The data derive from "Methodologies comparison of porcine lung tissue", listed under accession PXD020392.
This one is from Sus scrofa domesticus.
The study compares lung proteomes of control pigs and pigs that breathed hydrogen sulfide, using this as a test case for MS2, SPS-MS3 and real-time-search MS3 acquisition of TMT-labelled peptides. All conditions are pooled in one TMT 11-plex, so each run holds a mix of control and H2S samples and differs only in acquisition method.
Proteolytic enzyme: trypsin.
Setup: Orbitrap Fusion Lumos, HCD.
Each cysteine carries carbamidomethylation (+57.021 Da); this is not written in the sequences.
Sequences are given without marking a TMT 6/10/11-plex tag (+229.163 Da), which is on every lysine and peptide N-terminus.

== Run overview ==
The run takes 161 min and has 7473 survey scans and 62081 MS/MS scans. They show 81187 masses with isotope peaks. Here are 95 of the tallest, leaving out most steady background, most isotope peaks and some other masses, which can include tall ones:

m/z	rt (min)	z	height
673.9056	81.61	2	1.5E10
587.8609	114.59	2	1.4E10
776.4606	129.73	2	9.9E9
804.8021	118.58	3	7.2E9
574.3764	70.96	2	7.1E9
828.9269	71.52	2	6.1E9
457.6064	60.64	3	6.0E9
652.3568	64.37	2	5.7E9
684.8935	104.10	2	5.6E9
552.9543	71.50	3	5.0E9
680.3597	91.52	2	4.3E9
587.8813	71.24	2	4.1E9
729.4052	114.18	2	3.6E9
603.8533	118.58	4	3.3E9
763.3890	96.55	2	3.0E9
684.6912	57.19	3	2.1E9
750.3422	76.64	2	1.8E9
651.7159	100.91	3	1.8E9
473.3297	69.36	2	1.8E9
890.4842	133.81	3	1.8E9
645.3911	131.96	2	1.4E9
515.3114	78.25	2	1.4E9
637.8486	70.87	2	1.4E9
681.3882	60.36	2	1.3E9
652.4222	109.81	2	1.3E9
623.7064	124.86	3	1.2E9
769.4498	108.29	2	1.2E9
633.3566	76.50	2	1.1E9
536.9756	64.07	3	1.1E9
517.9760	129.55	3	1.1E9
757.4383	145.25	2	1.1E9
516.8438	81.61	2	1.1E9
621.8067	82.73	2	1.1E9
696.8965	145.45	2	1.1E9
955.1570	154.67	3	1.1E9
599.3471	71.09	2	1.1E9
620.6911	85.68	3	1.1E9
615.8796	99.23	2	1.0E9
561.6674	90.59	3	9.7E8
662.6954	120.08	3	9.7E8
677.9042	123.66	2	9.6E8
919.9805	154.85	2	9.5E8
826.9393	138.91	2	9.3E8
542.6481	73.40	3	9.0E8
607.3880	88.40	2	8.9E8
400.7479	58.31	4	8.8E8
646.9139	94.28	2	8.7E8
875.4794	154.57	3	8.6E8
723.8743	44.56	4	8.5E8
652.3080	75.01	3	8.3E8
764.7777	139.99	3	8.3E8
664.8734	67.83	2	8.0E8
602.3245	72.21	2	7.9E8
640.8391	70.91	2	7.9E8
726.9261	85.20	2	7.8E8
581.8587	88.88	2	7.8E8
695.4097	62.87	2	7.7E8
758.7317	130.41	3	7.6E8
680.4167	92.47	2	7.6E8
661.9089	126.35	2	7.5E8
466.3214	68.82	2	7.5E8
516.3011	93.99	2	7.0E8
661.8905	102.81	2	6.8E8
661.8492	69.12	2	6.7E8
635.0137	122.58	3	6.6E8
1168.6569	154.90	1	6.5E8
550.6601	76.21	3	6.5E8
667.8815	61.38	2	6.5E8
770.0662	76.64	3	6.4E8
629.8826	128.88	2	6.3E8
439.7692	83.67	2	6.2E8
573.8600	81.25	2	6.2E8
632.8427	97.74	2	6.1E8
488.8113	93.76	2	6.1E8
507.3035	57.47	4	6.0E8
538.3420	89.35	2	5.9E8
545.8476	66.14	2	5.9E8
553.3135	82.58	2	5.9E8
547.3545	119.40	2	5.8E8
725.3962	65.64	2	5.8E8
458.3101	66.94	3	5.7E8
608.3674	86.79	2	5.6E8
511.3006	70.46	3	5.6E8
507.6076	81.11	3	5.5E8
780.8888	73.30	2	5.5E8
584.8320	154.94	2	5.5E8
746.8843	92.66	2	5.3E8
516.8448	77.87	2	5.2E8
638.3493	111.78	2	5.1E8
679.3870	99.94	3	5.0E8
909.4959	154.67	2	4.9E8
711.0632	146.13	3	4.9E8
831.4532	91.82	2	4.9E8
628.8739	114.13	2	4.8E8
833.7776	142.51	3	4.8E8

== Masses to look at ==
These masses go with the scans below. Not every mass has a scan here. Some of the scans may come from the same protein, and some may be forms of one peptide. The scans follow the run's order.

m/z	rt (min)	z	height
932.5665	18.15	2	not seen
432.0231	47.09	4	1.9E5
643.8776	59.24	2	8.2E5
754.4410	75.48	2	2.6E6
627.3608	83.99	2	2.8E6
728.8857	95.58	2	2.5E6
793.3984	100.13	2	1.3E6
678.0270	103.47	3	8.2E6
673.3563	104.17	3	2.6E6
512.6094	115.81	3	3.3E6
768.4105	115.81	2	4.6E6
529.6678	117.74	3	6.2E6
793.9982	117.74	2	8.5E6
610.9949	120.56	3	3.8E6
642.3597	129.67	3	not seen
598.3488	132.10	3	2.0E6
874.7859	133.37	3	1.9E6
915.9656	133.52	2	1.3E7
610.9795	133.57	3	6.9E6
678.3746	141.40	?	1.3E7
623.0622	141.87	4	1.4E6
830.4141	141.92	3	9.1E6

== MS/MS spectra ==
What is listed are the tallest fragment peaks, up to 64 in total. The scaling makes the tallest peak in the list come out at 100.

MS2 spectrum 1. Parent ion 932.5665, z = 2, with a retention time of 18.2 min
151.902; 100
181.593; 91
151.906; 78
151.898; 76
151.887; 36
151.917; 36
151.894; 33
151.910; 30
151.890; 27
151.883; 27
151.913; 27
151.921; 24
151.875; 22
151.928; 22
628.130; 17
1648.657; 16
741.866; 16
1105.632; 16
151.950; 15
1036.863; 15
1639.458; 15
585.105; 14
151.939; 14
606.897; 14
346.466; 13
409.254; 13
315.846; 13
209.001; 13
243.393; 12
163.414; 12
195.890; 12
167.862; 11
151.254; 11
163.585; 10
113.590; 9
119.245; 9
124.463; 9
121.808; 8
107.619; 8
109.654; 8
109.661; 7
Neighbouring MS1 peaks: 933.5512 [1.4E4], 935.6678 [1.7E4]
Fragment assignments: no ion series assigned
Sequence: not identified

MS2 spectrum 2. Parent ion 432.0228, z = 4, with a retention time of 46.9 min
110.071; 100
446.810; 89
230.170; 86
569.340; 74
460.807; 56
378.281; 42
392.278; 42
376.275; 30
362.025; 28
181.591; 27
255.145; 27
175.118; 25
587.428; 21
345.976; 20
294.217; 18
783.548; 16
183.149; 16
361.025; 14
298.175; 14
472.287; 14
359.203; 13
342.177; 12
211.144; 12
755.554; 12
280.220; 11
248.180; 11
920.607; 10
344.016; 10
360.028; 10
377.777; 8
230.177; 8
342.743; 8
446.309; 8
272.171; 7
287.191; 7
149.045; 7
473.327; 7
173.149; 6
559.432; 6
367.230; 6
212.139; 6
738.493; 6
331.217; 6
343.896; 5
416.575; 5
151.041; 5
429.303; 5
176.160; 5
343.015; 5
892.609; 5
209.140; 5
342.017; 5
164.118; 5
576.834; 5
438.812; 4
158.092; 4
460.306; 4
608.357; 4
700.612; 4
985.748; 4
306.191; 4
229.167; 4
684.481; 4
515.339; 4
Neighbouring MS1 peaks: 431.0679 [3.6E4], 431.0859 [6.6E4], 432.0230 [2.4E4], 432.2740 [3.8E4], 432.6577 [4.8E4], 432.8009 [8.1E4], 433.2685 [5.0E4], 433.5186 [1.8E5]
Fragment assignments: {"y1": 175.12, "y2": 272.17, "y3": 359.20, "y4": 472.29, "y5": 569.34, "b1": 587.43, "b1++": 294.22, "b2": 684.48, "b2++": 342.74, "b3": 783.55, "b3++": 392.28, "b4": 920.61, "b4++": 460.81, "y1-NH3": 158.09, "y2-NH3": 255.15, "y3-NH3": 342.18, "a1": 559.43, "a3": 755.55, "a4": 892.61, "int(PL-CO)": 183.15, "int(PL)": 211.14, "int(PLS)": 298.18, "H immonium": 110.07, "tag ion": 230.17}
Sequence: KPVHHVPLSPR - confident
Protein: Coagulation factor V (F5, Q9GLP1)

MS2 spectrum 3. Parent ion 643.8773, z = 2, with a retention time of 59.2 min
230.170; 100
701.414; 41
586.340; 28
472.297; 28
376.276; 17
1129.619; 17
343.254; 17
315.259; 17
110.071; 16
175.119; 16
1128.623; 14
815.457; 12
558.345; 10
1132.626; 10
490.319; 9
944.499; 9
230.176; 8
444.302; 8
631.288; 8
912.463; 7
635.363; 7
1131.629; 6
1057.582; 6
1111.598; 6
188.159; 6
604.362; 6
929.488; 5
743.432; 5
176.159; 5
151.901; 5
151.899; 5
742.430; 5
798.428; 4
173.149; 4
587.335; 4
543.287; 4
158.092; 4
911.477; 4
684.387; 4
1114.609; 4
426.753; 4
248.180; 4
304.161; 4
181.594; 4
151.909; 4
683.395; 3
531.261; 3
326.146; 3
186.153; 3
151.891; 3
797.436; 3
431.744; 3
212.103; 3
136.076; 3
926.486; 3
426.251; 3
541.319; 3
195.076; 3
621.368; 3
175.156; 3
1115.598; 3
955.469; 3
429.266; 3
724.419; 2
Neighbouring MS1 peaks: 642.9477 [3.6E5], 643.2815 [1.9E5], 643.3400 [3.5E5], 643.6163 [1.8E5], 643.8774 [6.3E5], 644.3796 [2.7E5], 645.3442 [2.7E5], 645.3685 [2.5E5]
Fragment assignments: {"y1": 376.28, "y2": 490.32, "y3": 604.36, "y4": 701.41, "y5": 815.46, "y6": 944.50, "b1": 343.25, "b2": 472.30, "b3": 586.34, "b4": 683.40, "b5": 797.44, "b6": 911.48, "y3-NH3": 587.34, "y4-NH3": 684.39, "y5-NH3": 798.43, "y6-H2O": 926.49, "a1": 315.26, "a2": 444.30, "a3": 558.35, "precursor-NH3++": 635.36, "int(NP)": 212.10, "int(NPN)": 326.15, "tag ion": 230.17}
Sequence: LENPNNK - confident
Protein: Coagulation factor V (F5, Q9GLP1)

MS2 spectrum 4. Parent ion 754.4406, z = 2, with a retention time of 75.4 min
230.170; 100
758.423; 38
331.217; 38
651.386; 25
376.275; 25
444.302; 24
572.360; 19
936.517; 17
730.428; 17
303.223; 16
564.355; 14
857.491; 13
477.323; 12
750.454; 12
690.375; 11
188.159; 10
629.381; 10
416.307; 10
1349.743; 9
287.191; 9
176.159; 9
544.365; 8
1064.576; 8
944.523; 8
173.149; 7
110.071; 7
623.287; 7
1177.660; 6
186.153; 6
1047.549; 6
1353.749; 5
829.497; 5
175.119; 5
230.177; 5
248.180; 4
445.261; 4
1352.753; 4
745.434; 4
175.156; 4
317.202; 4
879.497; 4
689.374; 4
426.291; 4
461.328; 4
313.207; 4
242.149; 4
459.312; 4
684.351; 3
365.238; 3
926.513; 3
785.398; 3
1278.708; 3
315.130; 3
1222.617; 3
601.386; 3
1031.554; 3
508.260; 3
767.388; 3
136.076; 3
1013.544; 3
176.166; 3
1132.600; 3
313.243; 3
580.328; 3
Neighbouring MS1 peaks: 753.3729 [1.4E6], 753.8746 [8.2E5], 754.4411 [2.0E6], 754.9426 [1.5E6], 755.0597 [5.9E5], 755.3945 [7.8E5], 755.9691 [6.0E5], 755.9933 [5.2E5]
Fragment assignments: {"y1": 376.28, "y2": 477.32, "y3": 564.36, "b1": 317.20, "b2": 445.26, "b6": 829.50, "b7": 944.52, "b8": 1031.55, "b9": 1132.60, "y2-H2O": 459.31, "b7-H2O": 926.51, "b8-H2O": 1013.54, "precursor-H2O++": 745.43, "tag ion": 230.17}
Sequence: SQLSLADSTK - leaning
Protein: Coiled-coil domain containing 71 like (CCDC71L, A0A8W4FG98), if the peptide is right

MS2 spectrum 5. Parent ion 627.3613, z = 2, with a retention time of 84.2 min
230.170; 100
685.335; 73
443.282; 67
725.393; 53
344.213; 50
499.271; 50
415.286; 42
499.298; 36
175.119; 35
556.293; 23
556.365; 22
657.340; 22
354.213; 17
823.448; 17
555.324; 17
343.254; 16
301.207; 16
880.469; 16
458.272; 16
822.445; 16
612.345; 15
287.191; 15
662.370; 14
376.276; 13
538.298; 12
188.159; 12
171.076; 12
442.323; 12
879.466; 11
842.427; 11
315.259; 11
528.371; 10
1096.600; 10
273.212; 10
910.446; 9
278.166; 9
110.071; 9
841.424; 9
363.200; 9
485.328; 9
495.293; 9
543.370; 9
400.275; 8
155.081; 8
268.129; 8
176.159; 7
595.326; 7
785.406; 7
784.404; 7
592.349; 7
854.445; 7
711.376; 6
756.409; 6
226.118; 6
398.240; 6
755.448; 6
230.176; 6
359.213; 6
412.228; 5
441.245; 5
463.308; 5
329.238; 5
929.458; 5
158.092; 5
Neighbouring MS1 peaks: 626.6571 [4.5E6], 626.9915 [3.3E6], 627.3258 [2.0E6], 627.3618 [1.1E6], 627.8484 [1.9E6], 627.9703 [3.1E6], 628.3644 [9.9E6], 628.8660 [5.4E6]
Fragment assignments: {"y1": 376.28, "y2": 463.31, "y3": 592.35, "y5": 854.45, "b1": 301.21, "b2": 400.28, "b4": 662.37, "a1": 273.21, "tag ion": 230.17}
Sequence: AVFDESK - tentative
Protein: Coagulation factor V (F5, Q9GLP1), if the peptide is right

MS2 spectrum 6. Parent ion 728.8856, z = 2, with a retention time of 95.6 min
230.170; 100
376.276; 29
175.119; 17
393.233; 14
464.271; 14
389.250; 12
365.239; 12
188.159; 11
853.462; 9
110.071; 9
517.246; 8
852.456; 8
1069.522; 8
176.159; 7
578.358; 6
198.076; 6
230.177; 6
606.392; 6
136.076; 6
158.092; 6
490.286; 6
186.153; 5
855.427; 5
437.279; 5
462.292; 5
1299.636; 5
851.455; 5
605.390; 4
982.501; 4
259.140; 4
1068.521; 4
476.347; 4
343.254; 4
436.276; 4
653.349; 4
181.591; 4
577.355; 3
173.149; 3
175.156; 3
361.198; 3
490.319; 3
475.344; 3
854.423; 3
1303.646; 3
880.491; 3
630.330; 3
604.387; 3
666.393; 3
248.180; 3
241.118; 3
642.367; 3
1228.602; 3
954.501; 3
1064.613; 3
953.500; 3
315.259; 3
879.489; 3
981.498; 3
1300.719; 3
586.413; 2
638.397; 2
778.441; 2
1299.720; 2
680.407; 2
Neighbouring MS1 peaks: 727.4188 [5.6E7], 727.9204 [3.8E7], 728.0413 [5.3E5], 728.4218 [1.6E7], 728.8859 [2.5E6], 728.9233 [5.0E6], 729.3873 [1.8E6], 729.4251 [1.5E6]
Fragment assignments: {"y1": 175.12, "y3": 389.25, "b2": 490.29, "b3": 653.35, "b5": 854.42, "b6": 953.50, "b7": 1068.52, "y1-NH3": 158.09, "y2-NH3": 259.14, "a2": 462.29, "Y immonium": 136.08, "tag ion": 230.17, "b6 isotope": 954.50}
Sequence: PYYSNVDITR - confident
Protein: Coagulation factor V (F5, Q9GLP1)

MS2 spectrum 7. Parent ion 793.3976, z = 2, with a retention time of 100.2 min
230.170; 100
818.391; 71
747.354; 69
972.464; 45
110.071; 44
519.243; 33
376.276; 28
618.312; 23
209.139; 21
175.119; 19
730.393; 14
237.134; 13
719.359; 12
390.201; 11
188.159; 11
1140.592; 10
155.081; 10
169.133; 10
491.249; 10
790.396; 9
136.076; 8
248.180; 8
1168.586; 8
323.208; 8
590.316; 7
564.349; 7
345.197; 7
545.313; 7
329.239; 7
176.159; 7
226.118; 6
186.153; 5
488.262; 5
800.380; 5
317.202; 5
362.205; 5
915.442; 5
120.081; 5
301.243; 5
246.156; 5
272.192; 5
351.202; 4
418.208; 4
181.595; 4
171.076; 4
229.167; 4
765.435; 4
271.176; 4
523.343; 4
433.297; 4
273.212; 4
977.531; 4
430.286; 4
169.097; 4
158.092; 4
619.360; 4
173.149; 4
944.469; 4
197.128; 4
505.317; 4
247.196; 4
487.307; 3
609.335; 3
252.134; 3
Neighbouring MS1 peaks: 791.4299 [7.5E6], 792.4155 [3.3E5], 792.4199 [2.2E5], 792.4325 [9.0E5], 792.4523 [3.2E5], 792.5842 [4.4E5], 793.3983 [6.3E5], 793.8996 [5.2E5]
Fragment assignments: {"y3": 418.21, "b1": 390.20, "b2": 519.24, "b3": 618.31, "b4": 747.35, "b5": 818.39, "b6": 915.44, "b7": 972.46, "b9": 1168.59, "b5-H2O": 800.38, "a1": 362.21, "a2": 491.25, "a3": 590.32, "a4": 719.36, "a5": 790.40, "a7": 944.47, "a9": 1140.59, "int(PG)": 155.08, "int(AP)": 169.10, "int(PV-CO)": 169.13, "int(PV)": 197.13, "int(VH-CO)": 209.14, "int(APG)": 226.12, "int(VH)": 237.13, "int(PGP)": 252.13, "int(PGPV)": 351.20, "int(PGPVH)": 488.26, "H immonium": 110.07, "Y immonium": 136.08, "tag ion": 230.17}
Sequence: CEVEAPGPVHVY - confident
Protein: Inactive tyrosine-protein kinase 7 (PTK7, F1RRN0)

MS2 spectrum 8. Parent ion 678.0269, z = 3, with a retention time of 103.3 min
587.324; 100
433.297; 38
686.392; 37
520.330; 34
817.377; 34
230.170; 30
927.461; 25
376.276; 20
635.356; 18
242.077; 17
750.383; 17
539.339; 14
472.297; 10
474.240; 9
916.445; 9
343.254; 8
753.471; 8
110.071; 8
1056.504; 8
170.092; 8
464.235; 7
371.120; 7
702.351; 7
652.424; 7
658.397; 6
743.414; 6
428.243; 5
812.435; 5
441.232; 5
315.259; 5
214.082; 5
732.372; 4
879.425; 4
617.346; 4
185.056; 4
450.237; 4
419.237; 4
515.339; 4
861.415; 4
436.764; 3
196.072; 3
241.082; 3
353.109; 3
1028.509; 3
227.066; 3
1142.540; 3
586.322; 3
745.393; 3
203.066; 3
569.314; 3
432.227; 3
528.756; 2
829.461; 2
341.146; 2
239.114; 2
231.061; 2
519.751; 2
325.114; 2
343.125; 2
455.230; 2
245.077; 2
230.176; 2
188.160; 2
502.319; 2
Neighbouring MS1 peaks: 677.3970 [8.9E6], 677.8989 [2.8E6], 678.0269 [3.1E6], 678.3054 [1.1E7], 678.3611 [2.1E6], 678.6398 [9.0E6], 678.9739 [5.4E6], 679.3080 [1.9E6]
Fragment assignments: {"y1": 376.28, "y2": 539.34, "y3": 652.42, "y4": 753.47, "b2": 474.24, "b3": 587.32, "b4": 702.35, "b5": 817.38, "b6": 916.45, "b8": 1142.54, "y5-H2O++": 436.76, "b3-H2O": 569.31, "H immonium": 110.07, "tag ion": 230.17}
Sequence: EDIDDVPEHTIYK - confident
Protein: Coagulation factor V (F5, Q9GLP1)

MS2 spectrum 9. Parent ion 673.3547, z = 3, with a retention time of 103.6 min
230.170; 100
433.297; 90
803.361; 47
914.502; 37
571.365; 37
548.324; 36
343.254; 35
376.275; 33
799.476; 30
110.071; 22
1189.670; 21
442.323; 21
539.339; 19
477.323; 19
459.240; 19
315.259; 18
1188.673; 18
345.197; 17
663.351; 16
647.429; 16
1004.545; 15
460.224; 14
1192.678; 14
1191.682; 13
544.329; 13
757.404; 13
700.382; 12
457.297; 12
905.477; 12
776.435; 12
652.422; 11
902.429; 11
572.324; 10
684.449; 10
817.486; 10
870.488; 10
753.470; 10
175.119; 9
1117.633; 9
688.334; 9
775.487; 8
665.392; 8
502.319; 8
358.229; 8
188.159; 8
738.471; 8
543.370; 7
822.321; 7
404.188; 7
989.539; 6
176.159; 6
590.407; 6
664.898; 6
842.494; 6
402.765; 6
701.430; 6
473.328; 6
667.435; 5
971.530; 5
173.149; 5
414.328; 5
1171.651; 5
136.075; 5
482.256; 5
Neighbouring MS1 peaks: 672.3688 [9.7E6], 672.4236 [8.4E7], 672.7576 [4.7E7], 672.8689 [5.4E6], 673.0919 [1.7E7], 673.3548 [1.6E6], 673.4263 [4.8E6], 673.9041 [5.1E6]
Fragment assignments: {"y1": 376.28, "y2": 539.34, "y3": 652.42, "y4": 753.47, "b1": 345.20, "b2": 460.22, "b4": 688.33, "b5": 803.36, "b6": 902.43, "H immonium": 110.07, "Y immonium": 136.08, "tag ion": 230.17}
Sequence: DDIDDVPEHTIYK - confident
Protein: a variant or close relative of Coagulation factor V (F5, Q9GLP1)

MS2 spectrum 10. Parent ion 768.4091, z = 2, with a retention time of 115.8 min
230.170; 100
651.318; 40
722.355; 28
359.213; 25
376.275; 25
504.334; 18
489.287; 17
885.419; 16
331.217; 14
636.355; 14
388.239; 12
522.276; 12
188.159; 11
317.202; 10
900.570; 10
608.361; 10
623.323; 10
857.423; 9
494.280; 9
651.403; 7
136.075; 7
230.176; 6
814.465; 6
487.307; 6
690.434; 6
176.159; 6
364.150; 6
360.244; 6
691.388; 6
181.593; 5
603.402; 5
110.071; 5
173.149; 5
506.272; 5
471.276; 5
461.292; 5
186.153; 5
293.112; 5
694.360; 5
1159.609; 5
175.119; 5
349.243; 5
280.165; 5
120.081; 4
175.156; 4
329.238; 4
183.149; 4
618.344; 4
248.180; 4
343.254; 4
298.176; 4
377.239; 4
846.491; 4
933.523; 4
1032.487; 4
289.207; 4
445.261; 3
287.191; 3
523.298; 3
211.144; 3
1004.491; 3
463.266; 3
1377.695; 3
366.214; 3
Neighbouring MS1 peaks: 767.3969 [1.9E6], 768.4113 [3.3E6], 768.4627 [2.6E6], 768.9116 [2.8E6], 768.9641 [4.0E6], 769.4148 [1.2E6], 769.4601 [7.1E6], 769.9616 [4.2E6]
Fragment assignments: {"y1": 376.28, "y2": 504.33, "y3": 651.40, "y4": 814.47, "b1": 359.21, "b2": 522.28, "b3": 651.32, "b4": 722.36, "b5": 885.42, "b6": 1032.49, "y2-NH3": 487.31, "a1": 331.22, "a2": 494.28, "a3": 623.32, "a4": 694.36, "a5": 857.42, "a6": 1004.49, "int(YEA)": 364.15, "F immonium": 120.08, "Y immonium": 136.08, "tag ion": 230.17}
Sequence: EYEAYFQK - confident
Protein: Coagulation factor V (F5, Q9GLP1)

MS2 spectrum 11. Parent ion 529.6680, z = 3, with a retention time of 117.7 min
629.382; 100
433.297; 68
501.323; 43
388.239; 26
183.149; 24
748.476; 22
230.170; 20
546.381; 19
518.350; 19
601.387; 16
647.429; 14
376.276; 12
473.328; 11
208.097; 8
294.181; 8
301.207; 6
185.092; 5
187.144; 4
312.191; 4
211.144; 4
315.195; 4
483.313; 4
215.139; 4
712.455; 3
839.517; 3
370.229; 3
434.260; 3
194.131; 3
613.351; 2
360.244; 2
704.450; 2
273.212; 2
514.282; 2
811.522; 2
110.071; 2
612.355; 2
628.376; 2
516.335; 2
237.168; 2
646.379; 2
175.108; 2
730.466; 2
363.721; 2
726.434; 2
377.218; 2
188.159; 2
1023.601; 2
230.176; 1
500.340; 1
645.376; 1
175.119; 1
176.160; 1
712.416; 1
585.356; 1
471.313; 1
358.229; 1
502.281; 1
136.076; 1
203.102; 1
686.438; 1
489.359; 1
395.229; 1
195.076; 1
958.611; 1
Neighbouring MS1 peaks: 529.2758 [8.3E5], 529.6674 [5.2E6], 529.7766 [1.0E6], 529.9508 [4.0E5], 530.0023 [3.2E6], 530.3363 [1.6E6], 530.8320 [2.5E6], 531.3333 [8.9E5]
Fragment assignments: {"y1": 376.28, "y2": 433.30, "y3": 546.38, "y4": 647.43, "y5": 748.48, "y7": 958.61, "b1": 301.21, "b2": 388.24, "b3": 501.32, "b4": 629.38, "b5": 726.43, "b6": 839.52, "y5-H2O": 730.47, "b2-H2O": 370.23, "b3-H2O": 483.31, "b4-NH3": 612.36, "b8-H2O": 1023.60, "a1": 273.21, "a2": 360.24, "a3": 473.33, "a4": 601.39, "a6": 811.52, "int(TT-CO)": 175.11, "int(PI-CO)": 183.15, "int(TT-H2O)": 185.09, "int(IT-CO)": 187.14, "int(TT)": 203.10, "int(PI)": 211.14, "int(IT)": 215.14, "int(PIT-H2O)": 294.18, "int(PIT)": 312.19, "tag ion": 230.17}
Sequence: ASLQPITTLGK - confident
Protein: Inactive tyrosine-protein kinase 7 (PTK7, F1RRN0)

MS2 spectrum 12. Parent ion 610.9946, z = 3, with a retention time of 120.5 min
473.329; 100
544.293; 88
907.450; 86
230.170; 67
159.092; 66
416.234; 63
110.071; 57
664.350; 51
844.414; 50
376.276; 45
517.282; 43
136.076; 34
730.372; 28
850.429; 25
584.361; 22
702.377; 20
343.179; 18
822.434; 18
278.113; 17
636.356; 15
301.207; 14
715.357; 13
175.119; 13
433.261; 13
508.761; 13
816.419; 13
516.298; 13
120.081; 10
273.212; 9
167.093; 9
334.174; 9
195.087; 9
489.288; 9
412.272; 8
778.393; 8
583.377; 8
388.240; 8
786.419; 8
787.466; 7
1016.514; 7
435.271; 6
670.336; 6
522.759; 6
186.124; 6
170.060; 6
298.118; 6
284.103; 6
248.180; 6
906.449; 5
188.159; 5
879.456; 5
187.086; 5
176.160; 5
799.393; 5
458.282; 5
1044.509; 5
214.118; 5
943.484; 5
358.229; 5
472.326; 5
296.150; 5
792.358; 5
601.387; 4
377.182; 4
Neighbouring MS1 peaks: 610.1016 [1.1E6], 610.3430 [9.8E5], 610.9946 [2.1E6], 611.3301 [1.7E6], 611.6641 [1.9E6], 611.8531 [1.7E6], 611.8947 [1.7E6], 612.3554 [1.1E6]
Fragment assignments: {"y1": 376.28, "y2": 473.33, "y3": 601.39, "y4": 787.47, "b1": 301.21, "b2": 388.24, "b3": 517.28, "b4": 664.35, "b5": 850.43, "b6": 907.45, "b7": 1044.51, "b7++": 522.76, "y3-H2O": 583.38, "y3-NH3": 584.36, "a1": 273.21, "a3": 489.29, "a4": 636.36, "a5": 822.43, "a6": 879.46, "a7": 1016.51, "int(GH-CO)": 167.09, "int(GH)": 195.09, "H immonium": 110.07, "F immonium": 120.08, "W immonium": 159.09, "tag ion": 230.17}
Sequence: ASEFWGHWQPK - confident
Protein: Coagulation factor V (F5, Q9GLP1)

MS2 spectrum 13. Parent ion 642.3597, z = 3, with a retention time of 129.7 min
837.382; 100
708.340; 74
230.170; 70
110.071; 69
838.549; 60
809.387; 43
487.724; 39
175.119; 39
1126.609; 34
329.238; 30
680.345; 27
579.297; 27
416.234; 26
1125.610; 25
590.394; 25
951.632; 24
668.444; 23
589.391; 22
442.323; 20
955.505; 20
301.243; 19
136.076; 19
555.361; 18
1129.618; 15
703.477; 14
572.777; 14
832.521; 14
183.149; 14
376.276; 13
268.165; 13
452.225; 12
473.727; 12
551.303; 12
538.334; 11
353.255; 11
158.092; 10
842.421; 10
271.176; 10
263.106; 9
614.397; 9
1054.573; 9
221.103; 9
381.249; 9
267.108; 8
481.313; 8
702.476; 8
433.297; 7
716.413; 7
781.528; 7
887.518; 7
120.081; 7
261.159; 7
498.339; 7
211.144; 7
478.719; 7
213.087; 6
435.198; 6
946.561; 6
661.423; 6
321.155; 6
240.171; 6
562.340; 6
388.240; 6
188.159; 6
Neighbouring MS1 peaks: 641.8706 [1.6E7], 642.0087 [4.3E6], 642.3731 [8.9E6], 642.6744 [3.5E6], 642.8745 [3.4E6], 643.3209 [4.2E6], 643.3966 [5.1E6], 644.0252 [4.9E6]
Fragment assignments: {"y1": 175.12, "y4": 498.34, "y5": 555.36, "y6": 668.44, "y7": 781.53, "y8": 838.55, "y9": 951.63, "b2": 416.23, "b3": 579.30, "b4": 708.34, "b5": 837.38, "b6++": 487.72, "b8++": 572.78, "y1-NH3": 158.09, "y2-NH3": 271.18, "y4-NH3": 481.31, "y5-NH3": 538.33, "b6-H2O++": 478.72, "a2": 388.24, "a3": 551.30, "a4": 680.35, "a5": 809.39, "int(PI-CO)": 183.15, "int(PI)": 211.14, "int(EH)": 267.11, "int(LGP)": 268.17, "int(ILGP)": 381.25, "H immonium": 110.07, "Y immonium": 136.08, "tag ion": 230.17}
Sequence: GEYEEHLGILGPIIR - confident
Protein: Coagulation factor V (F5, Q9GLP1)

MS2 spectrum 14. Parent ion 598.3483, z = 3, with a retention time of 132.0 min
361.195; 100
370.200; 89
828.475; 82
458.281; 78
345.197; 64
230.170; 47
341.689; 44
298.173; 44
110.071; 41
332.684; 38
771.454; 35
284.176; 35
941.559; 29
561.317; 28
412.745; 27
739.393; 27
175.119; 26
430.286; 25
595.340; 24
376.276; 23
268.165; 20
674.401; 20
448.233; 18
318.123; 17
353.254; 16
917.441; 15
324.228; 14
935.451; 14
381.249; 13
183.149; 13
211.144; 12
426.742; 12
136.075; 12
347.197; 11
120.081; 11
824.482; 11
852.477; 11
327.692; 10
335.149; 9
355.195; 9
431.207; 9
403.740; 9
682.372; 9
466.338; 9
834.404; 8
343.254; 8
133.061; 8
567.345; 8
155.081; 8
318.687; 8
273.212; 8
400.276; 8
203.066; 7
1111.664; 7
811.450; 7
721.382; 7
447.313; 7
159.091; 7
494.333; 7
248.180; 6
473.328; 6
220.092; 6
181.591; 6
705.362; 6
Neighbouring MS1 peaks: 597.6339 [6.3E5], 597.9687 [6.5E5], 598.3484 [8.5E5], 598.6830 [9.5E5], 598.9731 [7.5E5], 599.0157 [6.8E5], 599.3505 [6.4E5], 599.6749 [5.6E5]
Fragment assignments: {"y1": 175.12, "y2": 335.15, "y3": 448.23, "y4": 561.32, "y5": 674.40, "y6": 771.45, "y7": 828.48, "y8": 941.56, "y10": 1111.66, "b1": 345.20, "b2": 458.28, "b3": 595.34, "b3++": 298.17, "b4": 682.37, "b4++": 341.69, "b5": 739.39, "b5++": 370.20, "b6": 852.48, "b6++": 426.74, "y2-NH3": 318.12, "y3-NH3": 431.21, "y7-NH3": 811.45, "b4-H2O++": 332.68, "b5-H2O": 721.38, "b5-H2O++": 361.20, "a2": 430.29, "a3": 567.35, "a6": 824.48, "int(GP)": 155.08, "int(PL-CO)": 183.15, "int(PL)": 211.14, "int(IGP)": 268.17, "int(PLL)": 324.23, "int(LIGP)": 381.25, "H immonium": 110.07, "tag ion": 230.17}
Sequence: DIHSGLIGPLLICR - confident
Protein: Coagulation factor V (F5, Q9GLP1)

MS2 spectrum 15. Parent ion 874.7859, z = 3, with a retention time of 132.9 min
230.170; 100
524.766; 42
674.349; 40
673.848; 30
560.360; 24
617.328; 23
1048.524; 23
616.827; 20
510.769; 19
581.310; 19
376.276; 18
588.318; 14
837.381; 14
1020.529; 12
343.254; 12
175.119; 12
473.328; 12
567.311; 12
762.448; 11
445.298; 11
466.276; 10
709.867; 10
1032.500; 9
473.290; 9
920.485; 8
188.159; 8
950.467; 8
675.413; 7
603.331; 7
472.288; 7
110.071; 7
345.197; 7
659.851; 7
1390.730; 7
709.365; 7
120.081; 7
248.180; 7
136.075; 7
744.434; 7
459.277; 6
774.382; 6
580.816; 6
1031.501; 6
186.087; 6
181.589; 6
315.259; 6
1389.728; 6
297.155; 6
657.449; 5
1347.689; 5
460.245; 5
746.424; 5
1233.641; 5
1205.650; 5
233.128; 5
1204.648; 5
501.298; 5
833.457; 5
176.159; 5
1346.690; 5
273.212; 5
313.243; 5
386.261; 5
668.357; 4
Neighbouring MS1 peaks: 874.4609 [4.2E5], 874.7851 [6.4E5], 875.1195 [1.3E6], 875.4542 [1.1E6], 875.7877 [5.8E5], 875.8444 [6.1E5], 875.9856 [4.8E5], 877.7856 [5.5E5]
Fragment assignments: {"y2": 473.33, "y3": 560.36, "y5": 746.42, "y6": 833.46, "y7": 920.49, "b1": 345.20, "b2": 501.30, "b6++": 460.25, "b7": 1048.52, "b7++": 524.77, "b8++": 581.31, "b9++": 616.83, "b10": 1346.69, "b10++": 673.85, "b11++": 709.37, "b4-NH3": 668.36, "b7-NH3": 1031.50, "a7": 1020.53, "F immonium": 120.08, "tag ion": 230.17, "b9++ isotope": 617.33, "b10++ isotope": 674.35, "b11++ isotope": 709.87, "b10 isotope": 1347.69}
Sequence: DRPSFSEIANALGDSSADSKP - confident
Protein: Inactive tyrosine-protein kinase 7 (PTK7, F1RRN0)

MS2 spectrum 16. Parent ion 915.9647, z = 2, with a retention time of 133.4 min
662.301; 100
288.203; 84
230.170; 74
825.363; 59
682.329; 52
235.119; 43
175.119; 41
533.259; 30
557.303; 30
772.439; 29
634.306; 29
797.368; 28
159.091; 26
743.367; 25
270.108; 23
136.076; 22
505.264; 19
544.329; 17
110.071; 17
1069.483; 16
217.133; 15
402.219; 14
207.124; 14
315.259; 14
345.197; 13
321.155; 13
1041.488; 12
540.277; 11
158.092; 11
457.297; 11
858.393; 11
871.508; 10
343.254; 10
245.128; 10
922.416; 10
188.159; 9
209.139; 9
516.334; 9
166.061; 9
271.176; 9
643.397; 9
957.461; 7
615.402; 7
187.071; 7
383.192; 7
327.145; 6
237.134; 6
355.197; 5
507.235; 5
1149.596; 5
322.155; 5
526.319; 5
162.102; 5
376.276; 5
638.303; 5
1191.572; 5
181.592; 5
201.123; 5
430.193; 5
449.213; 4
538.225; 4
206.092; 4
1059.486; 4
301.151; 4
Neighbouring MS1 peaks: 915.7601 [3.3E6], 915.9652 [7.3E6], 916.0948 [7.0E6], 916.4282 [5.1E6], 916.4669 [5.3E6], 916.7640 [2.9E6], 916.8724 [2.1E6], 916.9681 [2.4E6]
Fragment assignments: {"y1": 175.12, "y5": 682.33, "y8": 1059.49, "b1": 343.25, "b2": 457.30, "b3": 544.33, "b4": 643.40, "b5": 772.44, "b6": 871.51, "b8": 1149.60, "y1-NH3": 158.09, "y2-NH3": 321.16, "y3-NH3": 507.24, "b3-H2O": 526.32, "a1": 315.26, "a3": 516.33, "a4": 615.40, "int(NSV)": 301.15, "int(NSVE)": 430.19, "Y immonium": 136.08, "W immonium": 159.09, "tag ion": 230.17}
Sequence: INSVEVYDGTWYR - confident
Protein: Inactive tyrosine-protein kinase 7 (PTK7, F1RRN0)
Probable second peptide in the scan: DGMEYPFIGEGEPHVDGEPGDLR, 3+, precursor 915.76. Ions: y2 288.20, b2 402.22, b3 533.26, y5 557.30, b4 662.30, y7 743.37, b5 825.36, y8 858.39, b6 922.42, y9 957.46, b7 1069.48, y11 1191.57

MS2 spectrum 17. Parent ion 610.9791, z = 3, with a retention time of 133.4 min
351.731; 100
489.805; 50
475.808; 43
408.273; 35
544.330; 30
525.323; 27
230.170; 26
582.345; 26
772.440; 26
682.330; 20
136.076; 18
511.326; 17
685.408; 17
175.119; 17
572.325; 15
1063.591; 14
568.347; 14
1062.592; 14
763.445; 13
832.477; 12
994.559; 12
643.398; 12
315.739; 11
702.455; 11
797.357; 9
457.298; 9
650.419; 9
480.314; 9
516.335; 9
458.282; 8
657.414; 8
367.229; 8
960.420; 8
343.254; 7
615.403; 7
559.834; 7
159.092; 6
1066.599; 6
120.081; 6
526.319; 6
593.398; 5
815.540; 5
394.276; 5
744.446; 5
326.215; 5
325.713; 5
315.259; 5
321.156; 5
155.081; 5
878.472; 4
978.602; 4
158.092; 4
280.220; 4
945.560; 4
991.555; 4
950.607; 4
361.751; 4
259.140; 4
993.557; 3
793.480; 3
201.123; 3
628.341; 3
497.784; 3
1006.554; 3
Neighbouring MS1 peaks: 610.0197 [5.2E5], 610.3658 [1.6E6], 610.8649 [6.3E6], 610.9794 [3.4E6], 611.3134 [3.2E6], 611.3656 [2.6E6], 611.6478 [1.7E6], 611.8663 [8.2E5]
Same neutral mass as scan 16, in a different charge state and at about the same time. Shared peaks include scan 16's b1, b2, b3, b4, b5, y1 and y5.
Fragment assignments: {"y1": 175.12, "y5": 682.33, "y6": 797.36, "y7": 960.42, "b1": 343.25, "b2": 457.30, "b3": 544.33, "b4": 643.40, "b5": 772.44, "y1-NH3": 158.09, "y2-NH3": 321.16, "b3-H2O": 526.32, "a1": 315.26, "a3": 516.34, "a4": 615.40, "a5": 744.45, "Y immonium": 136.08, "W immonium": 159.09, "tag ion": 230.17}
Sequence: INSVEVYDGTWYR - confident
Protein: Inactive tyrosine-protein kinase 7 (PTK7, F1RRN0)
Probable second peptide in the scan: LDNIFLTR, 2+, precursor 610.87. Ions: b2 458.28, b3 572.33, b4 685.41, y6 763.45, b5 832.48, y7 878.47, b6 945.56

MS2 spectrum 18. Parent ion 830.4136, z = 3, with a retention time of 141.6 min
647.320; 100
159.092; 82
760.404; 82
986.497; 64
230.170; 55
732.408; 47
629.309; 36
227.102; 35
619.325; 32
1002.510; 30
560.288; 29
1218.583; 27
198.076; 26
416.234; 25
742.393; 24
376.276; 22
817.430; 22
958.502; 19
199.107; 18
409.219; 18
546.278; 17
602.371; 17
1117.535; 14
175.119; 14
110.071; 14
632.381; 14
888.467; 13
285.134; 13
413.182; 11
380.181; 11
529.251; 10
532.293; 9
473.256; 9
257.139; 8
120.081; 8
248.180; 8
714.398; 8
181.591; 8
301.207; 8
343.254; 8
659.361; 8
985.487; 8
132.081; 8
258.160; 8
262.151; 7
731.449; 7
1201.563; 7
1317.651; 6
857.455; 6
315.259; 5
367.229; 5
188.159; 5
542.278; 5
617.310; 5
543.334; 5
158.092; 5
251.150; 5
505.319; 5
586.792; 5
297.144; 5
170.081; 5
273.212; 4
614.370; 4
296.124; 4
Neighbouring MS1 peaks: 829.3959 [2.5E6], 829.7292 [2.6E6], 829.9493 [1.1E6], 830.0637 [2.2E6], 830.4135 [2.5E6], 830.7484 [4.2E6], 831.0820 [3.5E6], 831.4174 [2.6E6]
Fragment assignments: {"y1": 175.12, "y2": 262.15, "y3": 409.22, "y4": 546.28, "y5": 659.36, "y7": 817.43, "y8": 888.47, "y9": 1002.51, "y10": 1117.54, "y11": 1218.58, "y12": 1317.65, "b1": 301.21, "b2": 416.23, "b3": 473.26, "b4": 560.29, "b5": 647.32, "b6": 760.40, "b7": 857.46, "b8": 986.50, "y1-NH3": 158.09, "y4-NH3": 529.25, "y9-NH3": 985.49, "y11-NH3": 1201.56, "b4-H2O": 542.28, "b5-H2O": 629.31, "b6-H2O": 742.39, "a1": 273.21, "a4": 532.29, "a5": 619.33, "a6": 732.41, "a8": 958.50, "int(PE-CO)": 199.11, "int(PE)": 227.10, "int(LH)": 251.15, "int(HF-CO)": 257.14, "int(HF)": 285.13, "int(PEW)": 413.18, "H immonium": 110.07, "F immonium": 120.08, "W immonium": 159.09, "tag ion": 230.17}
Sequence: ADGSSLPEWVTDNAGTLHFSR - leaning; alternatively ADGSSLPEWVTDNATGLHFSR - doubtful
Protein: Inactive tyrosine-protein kinase 7 (PTK7, F1RRN0), if the peptide is right

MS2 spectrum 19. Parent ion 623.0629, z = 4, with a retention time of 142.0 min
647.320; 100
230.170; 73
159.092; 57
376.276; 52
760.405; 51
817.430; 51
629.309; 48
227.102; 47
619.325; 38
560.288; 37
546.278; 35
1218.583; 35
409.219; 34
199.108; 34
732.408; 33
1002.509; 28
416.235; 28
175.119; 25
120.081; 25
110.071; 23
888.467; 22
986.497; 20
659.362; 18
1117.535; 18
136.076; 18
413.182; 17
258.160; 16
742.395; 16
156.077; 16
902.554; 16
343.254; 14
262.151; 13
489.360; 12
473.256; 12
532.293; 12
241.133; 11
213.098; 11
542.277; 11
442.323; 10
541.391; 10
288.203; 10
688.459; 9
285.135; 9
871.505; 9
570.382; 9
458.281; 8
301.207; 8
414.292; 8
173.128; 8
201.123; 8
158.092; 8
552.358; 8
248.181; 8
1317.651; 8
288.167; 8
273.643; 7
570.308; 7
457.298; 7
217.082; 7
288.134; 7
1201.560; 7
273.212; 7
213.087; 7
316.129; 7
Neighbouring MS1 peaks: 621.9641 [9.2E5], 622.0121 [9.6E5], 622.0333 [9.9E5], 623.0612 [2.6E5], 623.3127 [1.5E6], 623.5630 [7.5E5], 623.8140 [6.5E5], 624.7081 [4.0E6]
Fragment assignments: {"y1": 175.12, "y2": 262.15, "y3": 409.22, "y4": 546.28, "y4++": 273.64, "y5": 659.36, "y7": 817.43, "y8": 888.47, "y9": 1002.51, "y10": 1117.54, "y11": 1218.58, "y12": 1317.65, "b1": 301.21, "b2": 416.24, "b3": 473.26, "b4": 560.29, "b5": 647.32, "b6": 760.41, "b8": 986.50, "y1-NH3": 158.09, "y11-NH3": 1201.56, "b4-H2O": 542.28, "b5-H2O": 629.31, "b6-H2O": 742.40, "a1": 273.21, "a4": 532.29, "a5": 619.33, "a6": 732.41, "int(SL-CO)": 173.13, "int(PE-CO)": 199.11, "int(SL)": 201.12, "int(TD)": 217.08, "int(PE)": 227.10, "int(HF)": 285.14, "int(EW-CO)": 288.13, "int(EW)": 316.13, "int(PEW)": 413.18, "H immonium": 110.07, "F immonium": 120.08, "W immonium": 159.09, "tag ion": 230.17}
Sequence: ADGSSLPEWVTDNAGTLHFSR - confident
Protein: Inactive tyrosine-protein kinase 7 (PTK7, F1RRN0)

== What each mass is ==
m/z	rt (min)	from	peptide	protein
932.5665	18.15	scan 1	unassigned	-
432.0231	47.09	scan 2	KPVHHVPLSPR	F5
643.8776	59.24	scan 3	LENPNNK	F5
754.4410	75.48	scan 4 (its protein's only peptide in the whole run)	SQLSLADSTK (uncertain)	CCDC71L, if the peptide is right (rests on one peptide)
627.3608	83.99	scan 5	AVFDESK (uncertain)	F5, if the peptide is right
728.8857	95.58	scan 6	PYYSNVDITR	F5
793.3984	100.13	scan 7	CEVEAPGPVHVY	PTK7
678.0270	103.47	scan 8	EDIDDVPEHTIYK	F5
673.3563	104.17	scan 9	DDIDDVPEHTIYK	a variant or close relative of F5
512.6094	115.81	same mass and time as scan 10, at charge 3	EYEAYFQK	F5
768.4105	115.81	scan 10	EYEAYFQK	F5
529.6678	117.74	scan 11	ASLQPITTLGK	PTK7
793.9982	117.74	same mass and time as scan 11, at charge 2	ASLQPITTLGK	PTK7
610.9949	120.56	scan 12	ASEFWGHWQPK	F5
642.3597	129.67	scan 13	GEYEEHLGILGPIIR	F5
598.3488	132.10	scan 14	DIHSGLIGPLLICR	F5
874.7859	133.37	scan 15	DRPSFSEIANALGDSSADSKP	PTK7
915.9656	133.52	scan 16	INSVEVYDGTWYR	PTK7
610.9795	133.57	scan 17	INSVEVYDGTWYR	PTK7
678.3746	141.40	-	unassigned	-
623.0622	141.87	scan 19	ADGSSLPEWVTDNAGTLHFSR	PTK7
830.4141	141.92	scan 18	ADGSSLPEWVTDNAGTLHFSR (uncertain)	PTK7, if the peptide is right

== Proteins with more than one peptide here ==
- Scans 2, 3, 6, 8, 9, 10, 12, 13 and 14: 9 peptides of Coagulation factor V (F5, Q9GLP1) or of its close relatives. Scan 5 may belong here too.
- Scans 7, 11, 15, 16, 17 and 19: 5 peptides of Inactive tyrosine-protein kinase 7 (PTK7, F1RRN0). These scans cover residues 78-89, 493-505, 564-584, 819-829 and 1075-1095 of its 1095 residues. Scan 18 may belong here too.